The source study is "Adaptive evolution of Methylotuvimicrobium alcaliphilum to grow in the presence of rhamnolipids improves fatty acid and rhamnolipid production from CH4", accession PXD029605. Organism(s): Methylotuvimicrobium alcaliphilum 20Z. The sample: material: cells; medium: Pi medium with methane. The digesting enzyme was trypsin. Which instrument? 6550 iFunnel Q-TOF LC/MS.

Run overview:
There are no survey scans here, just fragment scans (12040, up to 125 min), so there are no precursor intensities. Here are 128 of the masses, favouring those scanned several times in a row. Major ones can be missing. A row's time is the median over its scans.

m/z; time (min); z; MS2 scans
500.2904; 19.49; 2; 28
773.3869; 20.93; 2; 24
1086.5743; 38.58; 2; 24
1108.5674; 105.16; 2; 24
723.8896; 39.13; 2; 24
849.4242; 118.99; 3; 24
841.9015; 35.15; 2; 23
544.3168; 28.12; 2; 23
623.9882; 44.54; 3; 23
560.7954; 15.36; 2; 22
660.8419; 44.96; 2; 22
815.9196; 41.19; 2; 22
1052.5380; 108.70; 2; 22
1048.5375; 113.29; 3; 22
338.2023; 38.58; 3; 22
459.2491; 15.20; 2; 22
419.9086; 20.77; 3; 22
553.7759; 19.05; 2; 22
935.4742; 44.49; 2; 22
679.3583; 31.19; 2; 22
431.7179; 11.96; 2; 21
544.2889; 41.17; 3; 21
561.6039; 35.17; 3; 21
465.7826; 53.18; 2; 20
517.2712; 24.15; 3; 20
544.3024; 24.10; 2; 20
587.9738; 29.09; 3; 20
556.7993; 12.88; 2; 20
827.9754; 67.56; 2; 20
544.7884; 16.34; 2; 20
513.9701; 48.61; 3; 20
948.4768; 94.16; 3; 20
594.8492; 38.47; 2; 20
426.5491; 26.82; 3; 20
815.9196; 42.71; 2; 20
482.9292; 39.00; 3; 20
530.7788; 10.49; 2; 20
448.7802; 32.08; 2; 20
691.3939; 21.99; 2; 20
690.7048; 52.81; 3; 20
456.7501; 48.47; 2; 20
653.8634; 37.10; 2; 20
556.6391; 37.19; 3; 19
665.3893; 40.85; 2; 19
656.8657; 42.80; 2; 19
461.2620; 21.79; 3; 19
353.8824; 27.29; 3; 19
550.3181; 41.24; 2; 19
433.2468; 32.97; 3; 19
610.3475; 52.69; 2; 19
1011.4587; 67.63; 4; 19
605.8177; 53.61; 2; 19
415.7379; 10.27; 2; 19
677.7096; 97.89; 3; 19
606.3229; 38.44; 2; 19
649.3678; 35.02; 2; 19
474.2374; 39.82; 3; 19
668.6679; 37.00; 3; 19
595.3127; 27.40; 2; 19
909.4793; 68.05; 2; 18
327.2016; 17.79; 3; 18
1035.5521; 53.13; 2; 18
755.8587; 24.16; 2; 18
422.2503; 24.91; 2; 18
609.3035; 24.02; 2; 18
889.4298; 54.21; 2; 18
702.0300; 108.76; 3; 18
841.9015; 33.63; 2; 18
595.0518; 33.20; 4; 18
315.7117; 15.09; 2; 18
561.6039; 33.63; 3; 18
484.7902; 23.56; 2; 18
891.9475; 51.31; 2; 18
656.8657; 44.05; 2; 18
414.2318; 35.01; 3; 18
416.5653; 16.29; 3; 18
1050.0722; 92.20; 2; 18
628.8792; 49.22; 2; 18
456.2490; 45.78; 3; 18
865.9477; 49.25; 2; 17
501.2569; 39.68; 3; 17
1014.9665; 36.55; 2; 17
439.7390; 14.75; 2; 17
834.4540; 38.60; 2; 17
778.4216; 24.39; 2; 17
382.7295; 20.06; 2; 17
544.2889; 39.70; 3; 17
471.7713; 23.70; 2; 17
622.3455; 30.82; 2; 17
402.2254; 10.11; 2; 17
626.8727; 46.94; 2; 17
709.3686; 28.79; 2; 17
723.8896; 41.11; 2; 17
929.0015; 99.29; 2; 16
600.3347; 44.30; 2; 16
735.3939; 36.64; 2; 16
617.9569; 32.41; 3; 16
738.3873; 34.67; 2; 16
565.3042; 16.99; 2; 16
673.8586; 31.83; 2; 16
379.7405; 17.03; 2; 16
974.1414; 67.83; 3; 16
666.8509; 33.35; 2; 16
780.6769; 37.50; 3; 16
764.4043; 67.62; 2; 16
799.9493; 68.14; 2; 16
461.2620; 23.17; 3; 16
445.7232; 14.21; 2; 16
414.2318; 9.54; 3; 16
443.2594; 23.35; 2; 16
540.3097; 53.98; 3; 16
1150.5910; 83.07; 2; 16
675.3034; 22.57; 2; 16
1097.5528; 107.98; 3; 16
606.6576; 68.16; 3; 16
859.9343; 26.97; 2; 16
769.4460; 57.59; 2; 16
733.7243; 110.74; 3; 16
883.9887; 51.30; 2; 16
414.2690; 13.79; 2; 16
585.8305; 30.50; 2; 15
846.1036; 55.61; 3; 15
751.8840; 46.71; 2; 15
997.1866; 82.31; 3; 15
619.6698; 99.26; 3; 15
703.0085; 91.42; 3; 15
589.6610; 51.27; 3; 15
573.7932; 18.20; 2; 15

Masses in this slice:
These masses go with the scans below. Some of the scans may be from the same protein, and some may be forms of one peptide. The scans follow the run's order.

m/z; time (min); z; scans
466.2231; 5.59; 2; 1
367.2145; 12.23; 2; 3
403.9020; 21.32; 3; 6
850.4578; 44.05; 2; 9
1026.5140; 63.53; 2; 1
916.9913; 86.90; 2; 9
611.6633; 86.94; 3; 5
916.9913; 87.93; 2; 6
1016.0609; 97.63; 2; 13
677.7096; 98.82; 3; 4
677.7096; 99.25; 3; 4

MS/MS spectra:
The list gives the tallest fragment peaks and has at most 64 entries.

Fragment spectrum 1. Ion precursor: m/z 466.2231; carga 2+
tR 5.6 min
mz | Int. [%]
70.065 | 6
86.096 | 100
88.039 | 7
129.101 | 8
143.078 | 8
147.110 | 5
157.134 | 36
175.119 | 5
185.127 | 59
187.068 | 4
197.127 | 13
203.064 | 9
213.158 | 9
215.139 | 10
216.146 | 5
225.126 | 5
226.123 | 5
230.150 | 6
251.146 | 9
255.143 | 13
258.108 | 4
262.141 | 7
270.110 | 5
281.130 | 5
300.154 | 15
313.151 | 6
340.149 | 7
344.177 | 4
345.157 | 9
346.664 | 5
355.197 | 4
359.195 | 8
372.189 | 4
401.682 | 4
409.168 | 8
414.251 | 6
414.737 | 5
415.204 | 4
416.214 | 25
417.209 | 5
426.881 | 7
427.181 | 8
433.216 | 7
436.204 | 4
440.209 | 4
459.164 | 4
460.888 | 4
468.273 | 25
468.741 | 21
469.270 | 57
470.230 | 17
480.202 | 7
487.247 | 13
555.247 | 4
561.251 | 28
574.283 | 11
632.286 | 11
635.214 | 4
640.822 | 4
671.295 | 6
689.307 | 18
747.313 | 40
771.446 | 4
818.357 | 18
Proposed peptide: EIDSAGPDK [90%]
Protein: Nitrate ABC transporter, ATPase subunits C and D (MEALZ_2284, G4SU59)
Peak annotations: 147.11 (y1+), 262.14 (y2+), 359.20 (y3+), 416.21 (y4+), 487.25 (y5+), 574.28 (y6+), 689.31 (y7+), 345.16 (y7++), 129.10 (y1-H2O+), 470.23 (y5-NH3+), 671.30 (y7-H2O+), 225.13 (b2-H2O+), 340.15 (b3-H2O+), 427.18 (b4-H2O+), 555.25 (b6-H2O+), 215.14 (a2+), 313.15 (internal SAGP), 70.07 (imm(P)), 86.10 (imm(L/I)), 88.04 (imm(D))

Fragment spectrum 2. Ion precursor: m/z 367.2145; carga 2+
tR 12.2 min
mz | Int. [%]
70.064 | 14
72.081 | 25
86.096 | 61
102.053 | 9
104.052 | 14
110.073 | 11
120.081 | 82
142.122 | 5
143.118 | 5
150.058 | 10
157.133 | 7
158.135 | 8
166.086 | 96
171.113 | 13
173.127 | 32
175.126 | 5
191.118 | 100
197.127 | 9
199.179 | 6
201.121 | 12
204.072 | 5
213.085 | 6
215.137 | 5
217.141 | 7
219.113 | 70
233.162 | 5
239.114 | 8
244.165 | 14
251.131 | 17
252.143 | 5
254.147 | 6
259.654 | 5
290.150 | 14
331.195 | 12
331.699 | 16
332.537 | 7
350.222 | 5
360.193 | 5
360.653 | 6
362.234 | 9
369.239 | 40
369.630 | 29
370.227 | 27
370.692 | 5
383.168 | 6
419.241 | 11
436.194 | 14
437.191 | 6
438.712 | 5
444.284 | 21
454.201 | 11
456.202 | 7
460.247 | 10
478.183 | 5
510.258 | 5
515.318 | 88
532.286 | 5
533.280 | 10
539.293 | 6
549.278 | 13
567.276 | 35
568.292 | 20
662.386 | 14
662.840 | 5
Proposed peptide: AFALSPK [98%]
Protein: Nitrate ABC transporter, ATPase subunits C and D (MEALZ_2284, G4SU59)
Peak annotations: 244.17 (y2+), 331.20 (y3+), 444.28 (y4+), 515.32 (y5+), 662.39 (y6+), 331.70 (y6++), 219.11 (b2+), 290.15 (b3+), 191.12 (a2+), 173.13 (internal LS-CO), 201.12 (internal LS), 70.06 (imm(P)), 86.10 (imm(L/I)), 120.08 (imm(F))

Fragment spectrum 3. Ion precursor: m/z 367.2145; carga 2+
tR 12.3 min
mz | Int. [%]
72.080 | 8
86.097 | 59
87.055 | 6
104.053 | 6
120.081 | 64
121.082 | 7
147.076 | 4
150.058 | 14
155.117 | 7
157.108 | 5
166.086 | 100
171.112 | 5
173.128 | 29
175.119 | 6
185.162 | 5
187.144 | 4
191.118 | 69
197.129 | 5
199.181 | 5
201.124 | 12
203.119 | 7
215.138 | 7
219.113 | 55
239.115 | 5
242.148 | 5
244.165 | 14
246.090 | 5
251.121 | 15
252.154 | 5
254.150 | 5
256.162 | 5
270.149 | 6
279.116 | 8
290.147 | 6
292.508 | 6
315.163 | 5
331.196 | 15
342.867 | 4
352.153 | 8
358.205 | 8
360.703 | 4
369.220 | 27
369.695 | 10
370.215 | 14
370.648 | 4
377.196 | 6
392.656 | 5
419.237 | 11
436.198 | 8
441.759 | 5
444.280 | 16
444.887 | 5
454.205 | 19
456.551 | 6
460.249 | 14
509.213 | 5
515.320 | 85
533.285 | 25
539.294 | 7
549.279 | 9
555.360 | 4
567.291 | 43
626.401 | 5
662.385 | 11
Same precursor as scan 2 and at about the same time. The peaks in common include that scan's b2+, b3+, y2+, y3+, y4+, y5+ and y6+.
Proposed peptide: AFALSPK [99%]
Protein: Nitrate ABC transporter, ATPase subunits C and D (MEALZ_2284, G4SU59)
Peak annotations: 244.17 (y2+), 331.20 (y3+), 444.28 (y4+), 515.32 (y5+), 662.39 (y6+), 219.11 (b2+), 290.15 (b3+), 191.12 (a2+), 358.21 (prec-H2O++), 173.13 (internal LS-CO), 201.12 (internal LS), 86.10 (imm(L/I)), 120.08 (imm(F)), 121.08 (imm(F) isotope)

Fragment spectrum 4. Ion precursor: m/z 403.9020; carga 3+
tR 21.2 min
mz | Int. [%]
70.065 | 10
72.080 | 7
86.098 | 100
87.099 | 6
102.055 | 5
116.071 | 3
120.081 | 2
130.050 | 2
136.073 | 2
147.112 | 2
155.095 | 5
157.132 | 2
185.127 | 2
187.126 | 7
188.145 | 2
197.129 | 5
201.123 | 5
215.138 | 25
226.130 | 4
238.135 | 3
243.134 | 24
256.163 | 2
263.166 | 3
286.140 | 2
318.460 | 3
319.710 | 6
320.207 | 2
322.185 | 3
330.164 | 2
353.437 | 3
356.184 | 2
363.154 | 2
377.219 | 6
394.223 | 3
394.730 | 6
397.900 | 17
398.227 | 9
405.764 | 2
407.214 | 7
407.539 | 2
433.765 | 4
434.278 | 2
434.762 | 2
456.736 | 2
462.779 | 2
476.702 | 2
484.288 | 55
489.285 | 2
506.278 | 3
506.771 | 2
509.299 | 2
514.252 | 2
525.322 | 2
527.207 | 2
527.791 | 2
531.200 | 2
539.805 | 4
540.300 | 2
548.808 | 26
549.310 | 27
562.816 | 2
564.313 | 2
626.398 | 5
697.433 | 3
Proposed peptide: IETIDLPRPR [99%]
Protein: Nitrate ABC transporter, ATPase subunits C and D (MEALZ_2284, G4SU59)
Peak annotations: 525.32 (y4+), 263.17 (y4++), 319.71 (y5++), 377.22 (y6++), 433.77 (y7++), 484.29 (y8++), 548.81 (y9++), 243.13 (b2+), 539.81 (y9-H2O++), 540.30 (y9-NH3++), 215.14 (a2+), 397.90 (prec-H2O+++), 398.23 (prec-NH3+++), 330.16 (internal TID), 70.07 (imm(P)), 86.10 (imm(L/I)), 102.06 (imm(E)), 549.31 (y9++ isotope)

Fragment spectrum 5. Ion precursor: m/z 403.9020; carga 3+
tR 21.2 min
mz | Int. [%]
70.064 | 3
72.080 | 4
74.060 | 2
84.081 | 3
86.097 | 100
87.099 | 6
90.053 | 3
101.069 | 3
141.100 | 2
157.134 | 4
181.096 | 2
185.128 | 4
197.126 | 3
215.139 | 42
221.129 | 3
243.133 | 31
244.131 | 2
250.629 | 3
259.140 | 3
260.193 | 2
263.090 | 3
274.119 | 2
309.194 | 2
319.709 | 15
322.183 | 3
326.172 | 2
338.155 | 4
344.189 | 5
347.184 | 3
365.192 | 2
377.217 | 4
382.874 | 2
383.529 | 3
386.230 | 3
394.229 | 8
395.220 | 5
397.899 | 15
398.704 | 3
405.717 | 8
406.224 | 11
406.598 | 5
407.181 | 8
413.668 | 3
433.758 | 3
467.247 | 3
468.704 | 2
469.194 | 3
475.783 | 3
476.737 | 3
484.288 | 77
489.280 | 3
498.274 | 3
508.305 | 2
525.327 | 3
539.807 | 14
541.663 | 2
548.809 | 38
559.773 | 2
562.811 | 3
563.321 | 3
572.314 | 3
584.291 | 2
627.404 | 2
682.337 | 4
Same precursor as scan 4 and at about the same time. Shared peaks include that scan's b2+, y4+, y5++, y6++, y7++, y8++ and y9++.
Proposed peptide: IETIDLPRPR [99%]
Protein: Nitrate ABC transporter, ATPase subunits C and D (MEALZ_2284, G4SU59)
Peak annotations: 525.33 (y4+), 319.71 (y5++), 377.22 (y6++), 433.76 (y7++), 484.29 (y8++), 548.81 (y9++), 243.13 (b2+), 508.31 (y4-NH3+), 539.81 (y9-H2O++), 326.17 (b3-H2O+), 215.14 (a2+), 397.90 (prec-H2O+++), 70.06 (imm(P)), 74.06 (imm(T)), 86.10 (imm(L/I)), 87.10 (imm(L/I) isotope)

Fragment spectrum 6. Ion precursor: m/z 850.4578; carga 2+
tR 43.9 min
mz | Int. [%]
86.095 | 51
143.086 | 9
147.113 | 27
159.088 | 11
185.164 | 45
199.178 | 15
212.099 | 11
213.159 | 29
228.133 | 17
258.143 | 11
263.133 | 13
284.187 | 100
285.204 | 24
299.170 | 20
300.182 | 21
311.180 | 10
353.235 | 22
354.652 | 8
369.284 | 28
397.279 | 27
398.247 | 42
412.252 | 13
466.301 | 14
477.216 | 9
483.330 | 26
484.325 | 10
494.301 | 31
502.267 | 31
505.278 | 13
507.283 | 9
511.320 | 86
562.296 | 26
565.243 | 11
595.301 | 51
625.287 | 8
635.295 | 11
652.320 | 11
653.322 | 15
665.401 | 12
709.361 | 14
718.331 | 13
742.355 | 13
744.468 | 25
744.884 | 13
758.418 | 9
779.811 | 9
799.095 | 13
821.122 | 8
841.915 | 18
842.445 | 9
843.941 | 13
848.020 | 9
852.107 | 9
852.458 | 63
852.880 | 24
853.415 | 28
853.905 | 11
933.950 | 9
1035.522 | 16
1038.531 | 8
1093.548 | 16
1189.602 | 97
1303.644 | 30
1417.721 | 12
Proposed peptide: VIALNPGPGATFGPNFK [99%]
Protein: Nitrate ABC transporter, ATPase subunits C and D (MEALZ_2284, G4SU59)
Peak annotations: 147.11 (y1+), 505.28 (y4+), 562.30 (y5+), 709.36 (y6+), 1035.52 (y10+), 1189.60 (y12+), 595.30 (y12++), 1303.64 (y13+), 652.32 (y13++), 213.16 (b2+), 397.28 (b4+), 511.32 (b5+), 665.40 (b7+), 494.30 (b5-NH3+), 185.16 (a2+), 369.28 (a4+), 483.33 (a5+), 299.17 (internal ALN), 412.25 (internal IALN), 86.10 (imm(L/I))

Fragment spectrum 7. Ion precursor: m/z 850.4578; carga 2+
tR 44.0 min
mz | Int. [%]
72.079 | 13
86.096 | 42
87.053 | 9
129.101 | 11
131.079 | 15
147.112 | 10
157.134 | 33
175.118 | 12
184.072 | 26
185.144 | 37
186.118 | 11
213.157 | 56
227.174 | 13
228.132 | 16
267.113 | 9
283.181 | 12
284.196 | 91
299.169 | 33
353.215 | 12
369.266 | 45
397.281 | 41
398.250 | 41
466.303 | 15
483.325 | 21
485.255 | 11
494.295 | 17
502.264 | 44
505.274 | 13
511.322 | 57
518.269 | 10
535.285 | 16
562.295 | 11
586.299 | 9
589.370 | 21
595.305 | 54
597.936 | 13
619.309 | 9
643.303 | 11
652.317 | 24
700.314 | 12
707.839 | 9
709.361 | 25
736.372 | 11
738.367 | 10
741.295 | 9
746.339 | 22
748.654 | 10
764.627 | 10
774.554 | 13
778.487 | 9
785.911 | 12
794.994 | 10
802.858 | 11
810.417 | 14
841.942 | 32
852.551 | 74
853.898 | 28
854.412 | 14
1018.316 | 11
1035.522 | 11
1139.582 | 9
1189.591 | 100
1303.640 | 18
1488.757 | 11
Same precursor as scan 6 and at about the same time. Shared peaks include that scan's y4+, y5+, y6+, y10+, y12+, y12++, y13+ and y13++.
Proposed peptide: VIALNPGPGATFGPNFK [99%]
Protein: Nitrate ABC transporter, ATPase subunits C and D (MEALZ_2284, G4SU59)
Peak annotations: 147.11 (y1+), 505.27 (y4+), 562.30 (y5+), 709.36 (y6+), 810.42 (y7+), 1035.52 (y10+), 518.27 (y10++), 1189.59 (y12+), 595.31 (y12++), 1303.64 (y13+), 652.32 (y13++), 213.16 (b2+), 284.20 (b3+), 397.28 (b4+), 511.32 (b5+), 129.10 (y1-H2O+), 586.30 (y12-H2O++), 494.30 (b5-NH3+), 483.33 (a5+), 841.94 (prec-NH3++), 228.13 (internal LN), 299.17 (internal ALN), 72.08 (imm(V)), 86.10 (imm(L/I))

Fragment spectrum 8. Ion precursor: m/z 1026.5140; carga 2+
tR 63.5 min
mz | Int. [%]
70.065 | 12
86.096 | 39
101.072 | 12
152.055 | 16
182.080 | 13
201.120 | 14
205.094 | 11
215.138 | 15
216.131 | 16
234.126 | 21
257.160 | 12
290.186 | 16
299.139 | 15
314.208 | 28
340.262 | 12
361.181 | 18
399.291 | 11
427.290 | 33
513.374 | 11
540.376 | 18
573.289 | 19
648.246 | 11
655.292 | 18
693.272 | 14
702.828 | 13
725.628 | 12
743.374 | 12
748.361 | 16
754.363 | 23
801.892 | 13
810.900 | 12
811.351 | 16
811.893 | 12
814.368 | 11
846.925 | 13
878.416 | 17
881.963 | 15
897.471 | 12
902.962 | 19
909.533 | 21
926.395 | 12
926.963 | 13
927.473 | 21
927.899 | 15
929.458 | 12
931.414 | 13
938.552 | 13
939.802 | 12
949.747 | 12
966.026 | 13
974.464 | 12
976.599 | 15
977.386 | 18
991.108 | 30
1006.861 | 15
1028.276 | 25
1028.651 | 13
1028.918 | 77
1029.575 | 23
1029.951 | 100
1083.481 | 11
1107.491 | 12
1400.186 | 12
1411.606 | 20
Proposed peptide: TVILITNDVDEAIYMADR [90%]
Protein: Nitrate ABC transporter, ATPase subunits C and D (MEALZ_2284, G4SU59)
Peak annotations: 361.18 (y3+), 655.29 (y5+), 1083.48 (y9+), 1411.61 (y12+), 201.12 (b2+), 314.21 (b3+), 427.29 (b4+), 540.38 (b5+), 86.10 (imm(L/I))

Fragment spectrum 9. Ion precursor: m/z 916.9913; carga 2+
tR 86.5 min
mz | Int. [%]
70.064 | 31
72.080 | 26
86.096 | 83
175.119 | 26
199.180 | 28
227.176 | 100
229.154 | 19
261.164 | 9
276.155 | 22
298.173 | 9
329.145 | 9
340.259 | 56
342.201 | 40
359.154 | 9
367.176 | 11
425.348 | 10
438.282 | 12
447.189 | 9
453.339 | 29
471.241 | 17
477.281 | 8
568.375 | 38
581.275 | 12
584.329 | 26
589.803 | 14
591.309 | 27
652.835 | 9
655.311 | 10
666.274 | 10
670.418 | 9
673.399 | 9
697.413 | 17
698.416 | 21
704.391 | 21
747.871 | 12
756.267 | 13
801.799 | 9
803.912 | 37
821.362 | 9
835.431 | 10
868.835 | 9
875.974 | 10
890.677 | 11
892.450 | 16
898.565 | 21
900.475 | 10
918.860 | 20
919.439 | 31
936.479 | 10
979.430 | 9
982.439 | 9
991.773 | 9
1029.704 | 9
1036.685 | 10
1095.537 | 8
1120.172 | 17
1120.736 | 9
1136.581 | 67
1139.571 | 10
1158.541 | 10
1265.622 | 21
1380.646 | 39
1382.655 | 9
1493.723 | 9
Proposed peptide: LLLLDEPFGMLDSLTR [99%]
Protein: Nitrate ABC transporter, ATPase subunits C and D (MEALZ_2284, G4SU59)
Peak annotations: 175.12 (y1+), 591.31 (y5+), 704.39 (y6+), 835.43 (y7+), 892.45 (y8+), 1136.58 (y10+), 1265.62 (y11+), 1380.65 (y12+), 1493.72 (y13+), 803.91 (y14++), 227.18 (b2+), 340.26 (b3+), 453.34 (b4+), 568.38 (b5+), 697.41 (b6+), 199.18 (a2+), 425.35 (a4+), 342.20 (internal LLD), 447.19 (internal MLDS), 471.24 (internal LLDE), 70.06 (imm(P)), 86.10 (imm(L/I))

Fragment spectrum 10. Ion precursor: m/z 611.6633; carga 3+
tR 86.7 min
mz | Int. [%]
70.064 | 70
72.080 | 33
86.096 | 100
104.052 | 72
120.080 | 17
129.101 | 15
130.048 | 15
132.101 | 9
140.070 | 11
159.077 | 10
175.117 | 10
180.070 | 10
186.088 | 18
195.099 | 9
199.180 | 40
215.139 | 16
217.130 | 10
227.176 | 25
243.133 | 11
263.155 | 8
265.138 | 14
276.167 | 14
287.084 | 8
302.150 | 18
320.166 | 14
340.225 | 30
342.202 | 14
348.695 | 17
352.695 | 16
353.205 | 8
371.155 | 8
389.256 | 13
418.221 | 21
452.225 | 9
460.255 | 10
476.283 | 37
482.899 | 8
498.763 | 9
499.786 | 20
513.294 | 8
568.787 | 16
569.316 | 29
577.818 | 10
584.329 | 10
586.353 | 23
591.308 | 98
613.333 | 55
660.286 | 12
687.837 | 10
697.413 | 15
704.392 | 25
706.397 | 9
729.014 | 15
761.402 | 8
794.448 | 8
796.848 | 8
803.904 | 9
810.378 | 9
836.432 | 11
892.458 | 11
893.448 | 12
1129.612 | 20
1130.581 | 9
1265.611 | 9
Same neutral mass as scan 9, at another charge and at about the same time. The peaks in common include that scan's b2+, b6+, y1+, y5+, y6+, y8+, y11+ and y14++.
Proposed peptide: LLLLDEPFGMLDSLTR [99%]
Protein: Nitrate ABC transporter, ATPase subunits C and D (MEALZ_2284, G4SU59)
Peak annotations: 175.12 (y1+), 276.17 (y2+), 389.26 (y3+), 476.28 (y4+), 591.31 (y5+), 704.39 (y6+), 352.70 (y6++), 418.22 (y7++), 892.46 (y8+), 568.79 (y10++), 1265.61 (y11+), 803.90 (y14++), 227.18 (b2+), 697.41 (b6+), 1129.61 (b10+), 199.18 (a2+), 215.14 (internal LT), 302.15 (internal PFG), 342.20 (internal LLD), 70.06 (imm(P)), 86.10 (imm(L/I)), 104.05 (imm(M)), 120.08 (imm(F))

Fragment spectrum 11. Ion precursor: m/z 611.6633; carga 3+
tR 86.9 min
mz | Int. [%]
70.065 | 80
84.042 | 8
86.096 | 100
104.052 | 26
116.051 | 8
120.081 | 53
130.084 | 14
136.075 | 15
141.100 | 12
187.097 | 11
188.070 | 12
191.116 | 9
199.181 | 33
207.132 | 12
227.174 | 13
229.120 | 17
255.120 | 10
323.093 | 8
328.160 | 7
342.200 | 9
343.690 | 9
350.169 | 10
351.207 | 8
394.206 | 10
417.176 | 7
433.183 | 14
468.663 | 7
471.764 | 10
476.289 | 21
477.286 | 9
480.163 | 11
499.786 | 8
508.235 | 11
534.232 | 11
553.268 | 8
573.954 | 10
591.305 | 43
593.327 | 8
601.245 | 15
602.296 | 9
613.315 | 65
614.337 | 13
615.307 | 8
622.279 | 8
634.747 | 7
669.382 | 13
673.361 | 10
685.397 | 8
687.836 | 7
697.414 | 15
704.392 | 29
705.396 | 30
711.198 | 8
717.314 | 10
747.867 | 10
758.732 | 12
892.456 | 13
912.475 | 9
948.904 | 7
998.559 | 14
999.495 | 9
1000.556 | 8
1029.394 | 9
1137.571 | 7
Same precursor as scan 10 and at about the same time. Recurring here: scan 10's b2+, b6+, y4+, y5+, y6+ and y8+.
Proposed peptide: LLLLDEPFGMLDSLTR [90%]
Protein: Nitrate ABC transporter, ATPase subunits C and D (MEALZ_2284, G4SU59)
Peak annotations: 476.29 (y4+), 591.31 (y5+), 704.39 (y6+), 892.46 (y8+), 227.17 (b2+), 697.41 (b6+), 998.56 (b9+), 343.69 (y6-H2O++), 199.18 (a2+), 229.12 (internal LD), 342.20 (internal LLD), 70.07 (imm(P)), 86.10 (imm(L/I)), 104.05 (imm(M)), 120.08 (imm(F))

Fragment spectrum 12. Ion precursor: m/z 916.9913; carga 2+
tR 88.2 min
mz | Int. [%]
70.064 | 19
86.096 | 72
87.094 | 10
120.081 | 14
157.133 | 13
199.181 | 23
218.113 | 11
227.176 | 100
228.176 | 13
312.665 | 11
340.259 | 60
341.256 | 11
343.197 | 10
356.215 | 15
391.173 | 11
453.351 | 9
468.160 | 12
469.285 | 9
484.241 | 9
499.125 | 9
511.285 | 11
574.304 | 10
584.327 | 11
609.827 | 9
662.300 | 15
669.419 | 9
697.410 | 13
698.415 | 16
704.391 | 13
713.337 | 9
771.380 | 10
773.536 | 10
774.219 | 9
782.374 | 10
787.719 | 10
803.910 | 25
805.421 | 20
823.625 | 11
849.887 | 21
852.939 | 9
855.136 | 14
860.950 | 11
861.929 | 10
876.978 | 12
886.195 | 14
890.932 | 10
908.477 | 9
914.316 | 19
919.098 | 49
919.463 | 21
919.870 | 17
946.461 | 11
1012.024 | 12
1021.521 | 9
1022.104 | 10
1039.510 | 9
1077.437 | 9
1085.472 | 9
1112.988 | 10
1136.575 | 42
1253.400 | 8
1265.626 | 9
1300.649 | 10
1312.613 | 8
Same precursor as scan 9, but 2 min later. Shared peaks include scan 9's b2+, b3+, b4+, b6+, y6+, y10+, y11+ and y14++.
Proposed peptide: LLLLDEPFGMLDSLTR [90%]
Protein: Nitrate ABC transporter, ATPase subunits C and D (MEALZ_2284, G4SU59)
Peak annotations: 704.39 (y6+), 1039.51 (y9+), 1136.58 (y10+), 1265.63 (y11+), 803.91 (y14++), 227.18 (b2+), 340.26 (b3+), 453.35 (b4+), 697.41 (b6+), 1021.52 (y9-H2O+), 199.18 (a2+), 669.42 (a6+), 908.48 (prec-NH3++), 70.06 (imm(P)), 86.10 (imm(L/I)), 120.08 (imm(F))

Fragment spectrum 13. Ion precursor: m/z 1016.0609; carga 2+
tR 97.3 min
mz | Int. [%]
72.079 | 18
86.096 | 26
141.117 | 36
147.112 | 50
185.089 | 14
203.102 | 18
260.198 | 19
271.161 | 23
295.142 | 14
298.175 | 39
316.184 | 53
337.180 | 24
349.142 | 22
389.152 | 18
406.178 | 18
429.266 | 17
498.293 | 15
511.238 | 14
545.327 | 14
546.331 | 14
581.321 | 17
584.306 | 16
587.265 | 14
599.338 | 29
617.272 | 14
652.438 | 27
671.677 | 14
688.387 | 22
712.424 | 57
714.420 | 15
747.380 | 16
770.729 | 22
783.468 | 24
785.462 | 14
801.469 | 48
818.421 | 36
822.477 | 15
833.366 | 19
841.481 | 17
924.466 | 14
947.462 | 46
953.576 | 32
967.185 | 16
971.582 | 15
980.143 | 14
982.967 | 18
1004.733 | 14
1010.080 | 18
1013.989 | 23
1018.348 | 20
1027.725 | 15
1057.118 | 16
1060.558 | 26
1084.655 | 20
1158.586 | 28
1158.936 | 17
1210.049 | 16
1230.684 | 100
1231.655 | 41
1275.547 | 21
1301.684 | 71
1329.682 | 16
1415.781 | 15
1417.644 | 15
Proposed peptide: TTLISTIAGLIEADSGEVLK [99%]
Protein: Nitrate ABC transporter, ATPase subunits C and D (MEALZ_2284, G4SU59)
Peak annotations: 147.11 (y1+), 260.20 (y2+), 545.33 (y5+), 747.38 (y7+), 818.42 (y8+), 947.46 (y9+), 1060.56 (y10+), 1301.68 (y13+), 203.10 (b2+), 316.18 (b3+), 429.27 (b4+), 801.47 (b8+), 971.58 (b10+), 1084.66 (b11+), 185.09 (b2-H2O+), 298.18 (b3-H2O+), 498.29 (b5-H2O+), 599.34 (b6-H2O+), 712.42 (b7-H2O+), 783.47 (b8-H2O+), 953.58 (b10-H2O+), 72.08 (imm(V)), 86.10 (imm(L/I))

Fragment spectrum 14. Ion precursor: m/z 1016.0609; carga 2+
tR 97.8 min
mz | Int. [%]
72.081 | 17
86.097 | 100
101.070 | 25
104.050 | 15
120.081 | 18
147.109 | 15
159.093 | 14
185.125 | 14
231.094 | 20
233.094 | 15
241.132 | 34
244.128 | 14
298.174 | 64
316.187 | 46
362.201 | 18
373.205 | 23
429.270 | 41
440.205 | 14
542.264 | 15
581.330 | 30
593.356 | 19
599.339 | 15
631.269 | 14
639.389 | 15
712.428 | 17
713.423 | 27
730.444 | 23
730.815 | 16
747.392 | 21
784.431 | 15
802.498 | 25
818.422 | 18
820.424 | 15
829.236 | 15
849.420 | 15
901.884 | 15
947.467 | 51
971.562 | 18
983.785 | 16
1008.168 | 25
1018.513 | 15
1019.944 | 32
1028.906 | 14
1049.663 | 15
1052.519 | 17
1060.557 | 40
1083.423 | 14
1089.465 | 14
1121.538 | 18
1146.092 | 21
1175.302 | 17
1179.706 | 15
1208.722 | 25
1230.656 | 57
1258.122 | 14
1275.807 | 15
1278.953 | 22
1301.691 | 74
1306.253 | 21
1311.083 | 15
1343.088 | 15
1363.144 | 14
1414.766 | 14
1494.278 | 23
Same precursor as scan 13 and at about the same time. Recurring here: that scan's b3+, b4+, b10+, y7+, y8+, y9+, y10+ and y13+.
Proposed peptide: TTLISTIAGLIEADSGEVLK [90%]
Protein: Nitrate ABC transporter, ATPase subunits C and D (MEALZ_2284, G4SU59)
Peak annotations: 747.39 (y7+), 818.42 (y8+), 947.47 (y9+), 1060.56 (y10+), 1230.66 (y12+), 1301.69 (y13+), 1414.77 (y14+), 316.19 (b3+), 429.27 (b4+), 730.44 (b7+), 971.56 (b10+), 298.17 (b3-H2O+), 599.34 (b6-H2O+), 712.43 (b7-H2O+), 373.21 (internal STIA), 72.08 (imm(V)), 86.10 (imm(L/I))

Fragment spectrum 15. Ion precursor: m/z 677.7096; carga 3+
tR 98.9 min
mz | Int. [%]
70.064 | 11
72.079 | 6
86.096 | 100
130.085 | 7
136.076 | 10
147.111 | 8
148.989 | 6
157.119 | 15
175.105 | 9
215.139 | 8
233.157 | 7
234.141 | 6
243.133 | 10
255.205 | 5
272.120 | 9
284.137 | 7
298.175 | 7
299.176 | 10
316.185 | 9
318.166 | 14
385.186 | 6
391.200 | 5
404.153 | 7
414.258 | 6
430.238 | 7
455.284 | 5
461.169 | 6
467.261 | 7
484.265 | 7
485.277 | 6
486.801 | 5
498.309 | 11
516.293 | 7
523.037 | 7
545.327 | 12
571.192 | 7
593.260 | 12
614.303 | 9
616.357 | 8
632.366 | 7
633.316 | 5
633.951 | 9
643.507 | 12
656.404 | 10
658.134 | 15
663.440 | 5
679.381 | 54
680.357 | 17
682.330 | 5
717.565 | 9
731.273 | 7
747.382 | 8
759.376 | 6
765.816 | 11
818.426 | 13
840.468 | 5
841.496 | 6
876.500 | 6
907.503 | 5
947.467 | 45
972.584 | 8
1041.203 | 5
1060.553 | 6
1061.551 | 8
Same neutral mass as scan 13, in a different charge state, but 2 min later. Shared peaks include that scan's b3+, y1+, y5+, y7+, y8+, y9+ and y10+.
Proposed peptide: TTLISTIAGLIEADSGEVLK [90%]
Protein: Nitrate ABC transporter, ATPase subunits C and D (MEALZ_2284, G4SU59)
Peak annotations: 147.11 (y1+), 545.33 (y5+), 632.37 (y6+), 747.38 (y7+), 818.43 (y8+), 947.47 (y9+), 1060.55 (y10+), 316.19 (b3+), 516.29 (b5+), 130.09 (y1-NH3+), 298.18 (b3-H2O+), 840.47 (b9-H2O+), 175.11 (a2+), 72.08 (imm(V)), 86.10 (imm(L/I)), 1061.55 (y10+ isotope)

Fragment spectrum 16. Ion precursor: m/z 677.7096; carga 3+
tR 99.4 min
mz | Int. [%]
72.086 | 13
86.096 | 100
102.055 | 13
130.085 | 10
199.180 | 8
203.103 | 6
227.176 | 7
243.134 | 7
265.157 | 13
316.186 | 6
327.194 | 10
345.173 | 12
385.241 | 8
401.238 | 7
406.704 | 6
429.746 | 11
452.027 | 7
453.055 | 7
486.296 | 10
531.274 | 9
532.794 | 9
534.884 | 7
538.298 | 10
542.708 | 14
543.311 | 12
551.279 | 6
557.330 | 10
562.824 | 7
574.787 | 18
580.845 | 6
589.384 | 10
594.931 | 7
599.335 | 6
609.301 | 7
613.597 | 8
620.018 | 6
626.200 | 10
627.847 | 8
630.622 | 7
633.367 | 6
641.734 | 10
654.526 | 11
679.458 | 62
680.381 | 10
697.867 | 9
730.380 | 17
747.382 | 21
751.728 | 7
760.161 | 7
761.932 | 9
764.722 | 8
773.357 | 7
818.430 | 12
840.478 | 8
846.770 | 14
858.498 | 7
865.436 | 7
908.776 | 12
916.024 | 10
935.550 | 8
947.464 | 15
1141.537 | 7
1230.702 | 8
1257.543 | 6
The same precursor as scan 15 and at about the same time. Recurring here: that scan's b3+, y7+, y8+ and y9+.
Proposed peptide: TTLISTIAGLIEADSGEVLK [90%]
Protein: Nitrate ABC transporter, ATPase subunits C and D (MEALZ_2284, G4SU59)
Peak annotations: 747.38 (y7+), 818.43 (y8+), 947.46 (y9+), 203.10 (b2+), 316.19 (b3+), 858.50 (b9+), 130.09 (y1-NH3+), 599.34 (b6-H2O+), 840.48 (b9-H2O+), 86.10 (imm(L/I)), 102.06 (imm(E))

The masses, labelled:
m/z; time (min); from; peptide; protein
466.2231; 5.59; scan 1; EIDSAGPDK; Nitrate ABC transporter, ATPase subunits C and D (G4SU59)
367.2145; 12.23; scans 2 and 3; AFALSPK; Nitrate ABC transporter, ATPase subunits C and D (G4SU59)
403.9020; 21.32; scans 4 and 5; IETIDLPRPR; Nitrate ABC transporter, ATPase subunits C and D (G4SU59)
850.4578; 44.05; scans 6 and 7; VIALNPGPGATFGPNFK; Nitrate ABC transporter, ATPase subunits C and D (G4SU59)
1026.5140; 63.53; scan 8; TVILITNDVDEAIYMADR; Nitrate ABC transporter, ATPase subunits C and D (G4SU59)
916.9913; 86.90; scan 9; LLLLDEPFGMLDSLTR; Nitrate ABC transporter, ATPase subunits C and D (G4SU59)
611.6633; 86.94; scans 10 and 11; LLLLDEPFGMLDSLTR; Nitrate ABC transporter, ATPase subunits C and D (G4SU59)
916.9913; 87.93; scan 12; LLLLDEPFGMLDSLTR; Nitrate ABC transporter, ATPase subunits C and D (G4SU59)
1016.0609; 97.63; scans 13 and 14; TTLISTIAGLIEADSGEVLK; Nitrate ABC transporter, ATPase subunits C and D (G4SU59)
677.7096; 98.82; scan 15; TTLISTIAGLIEADSGEVLK; Nitrate ABC transporter, ATPase subunits C and D (G4SU59)
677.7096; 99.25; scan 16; TTLISTIAGLIEADSGEVLK; Nitrate ABC transporter, ATPase subunits C and D (G4SU59)

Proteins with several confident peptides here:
- Scans 1, 2, 3, 4, 5, 6, 7, 8, 9, 10, 11, 12, 13, 14, 15 and 16: 7 peptides of Nitrate ABC transporter, ATPase subunits C and D (MEALZ_2284, G4SU59). These scans cover residues 76-95, 218-252, 397-405, 477-499 and 548-557 of its 586 residues.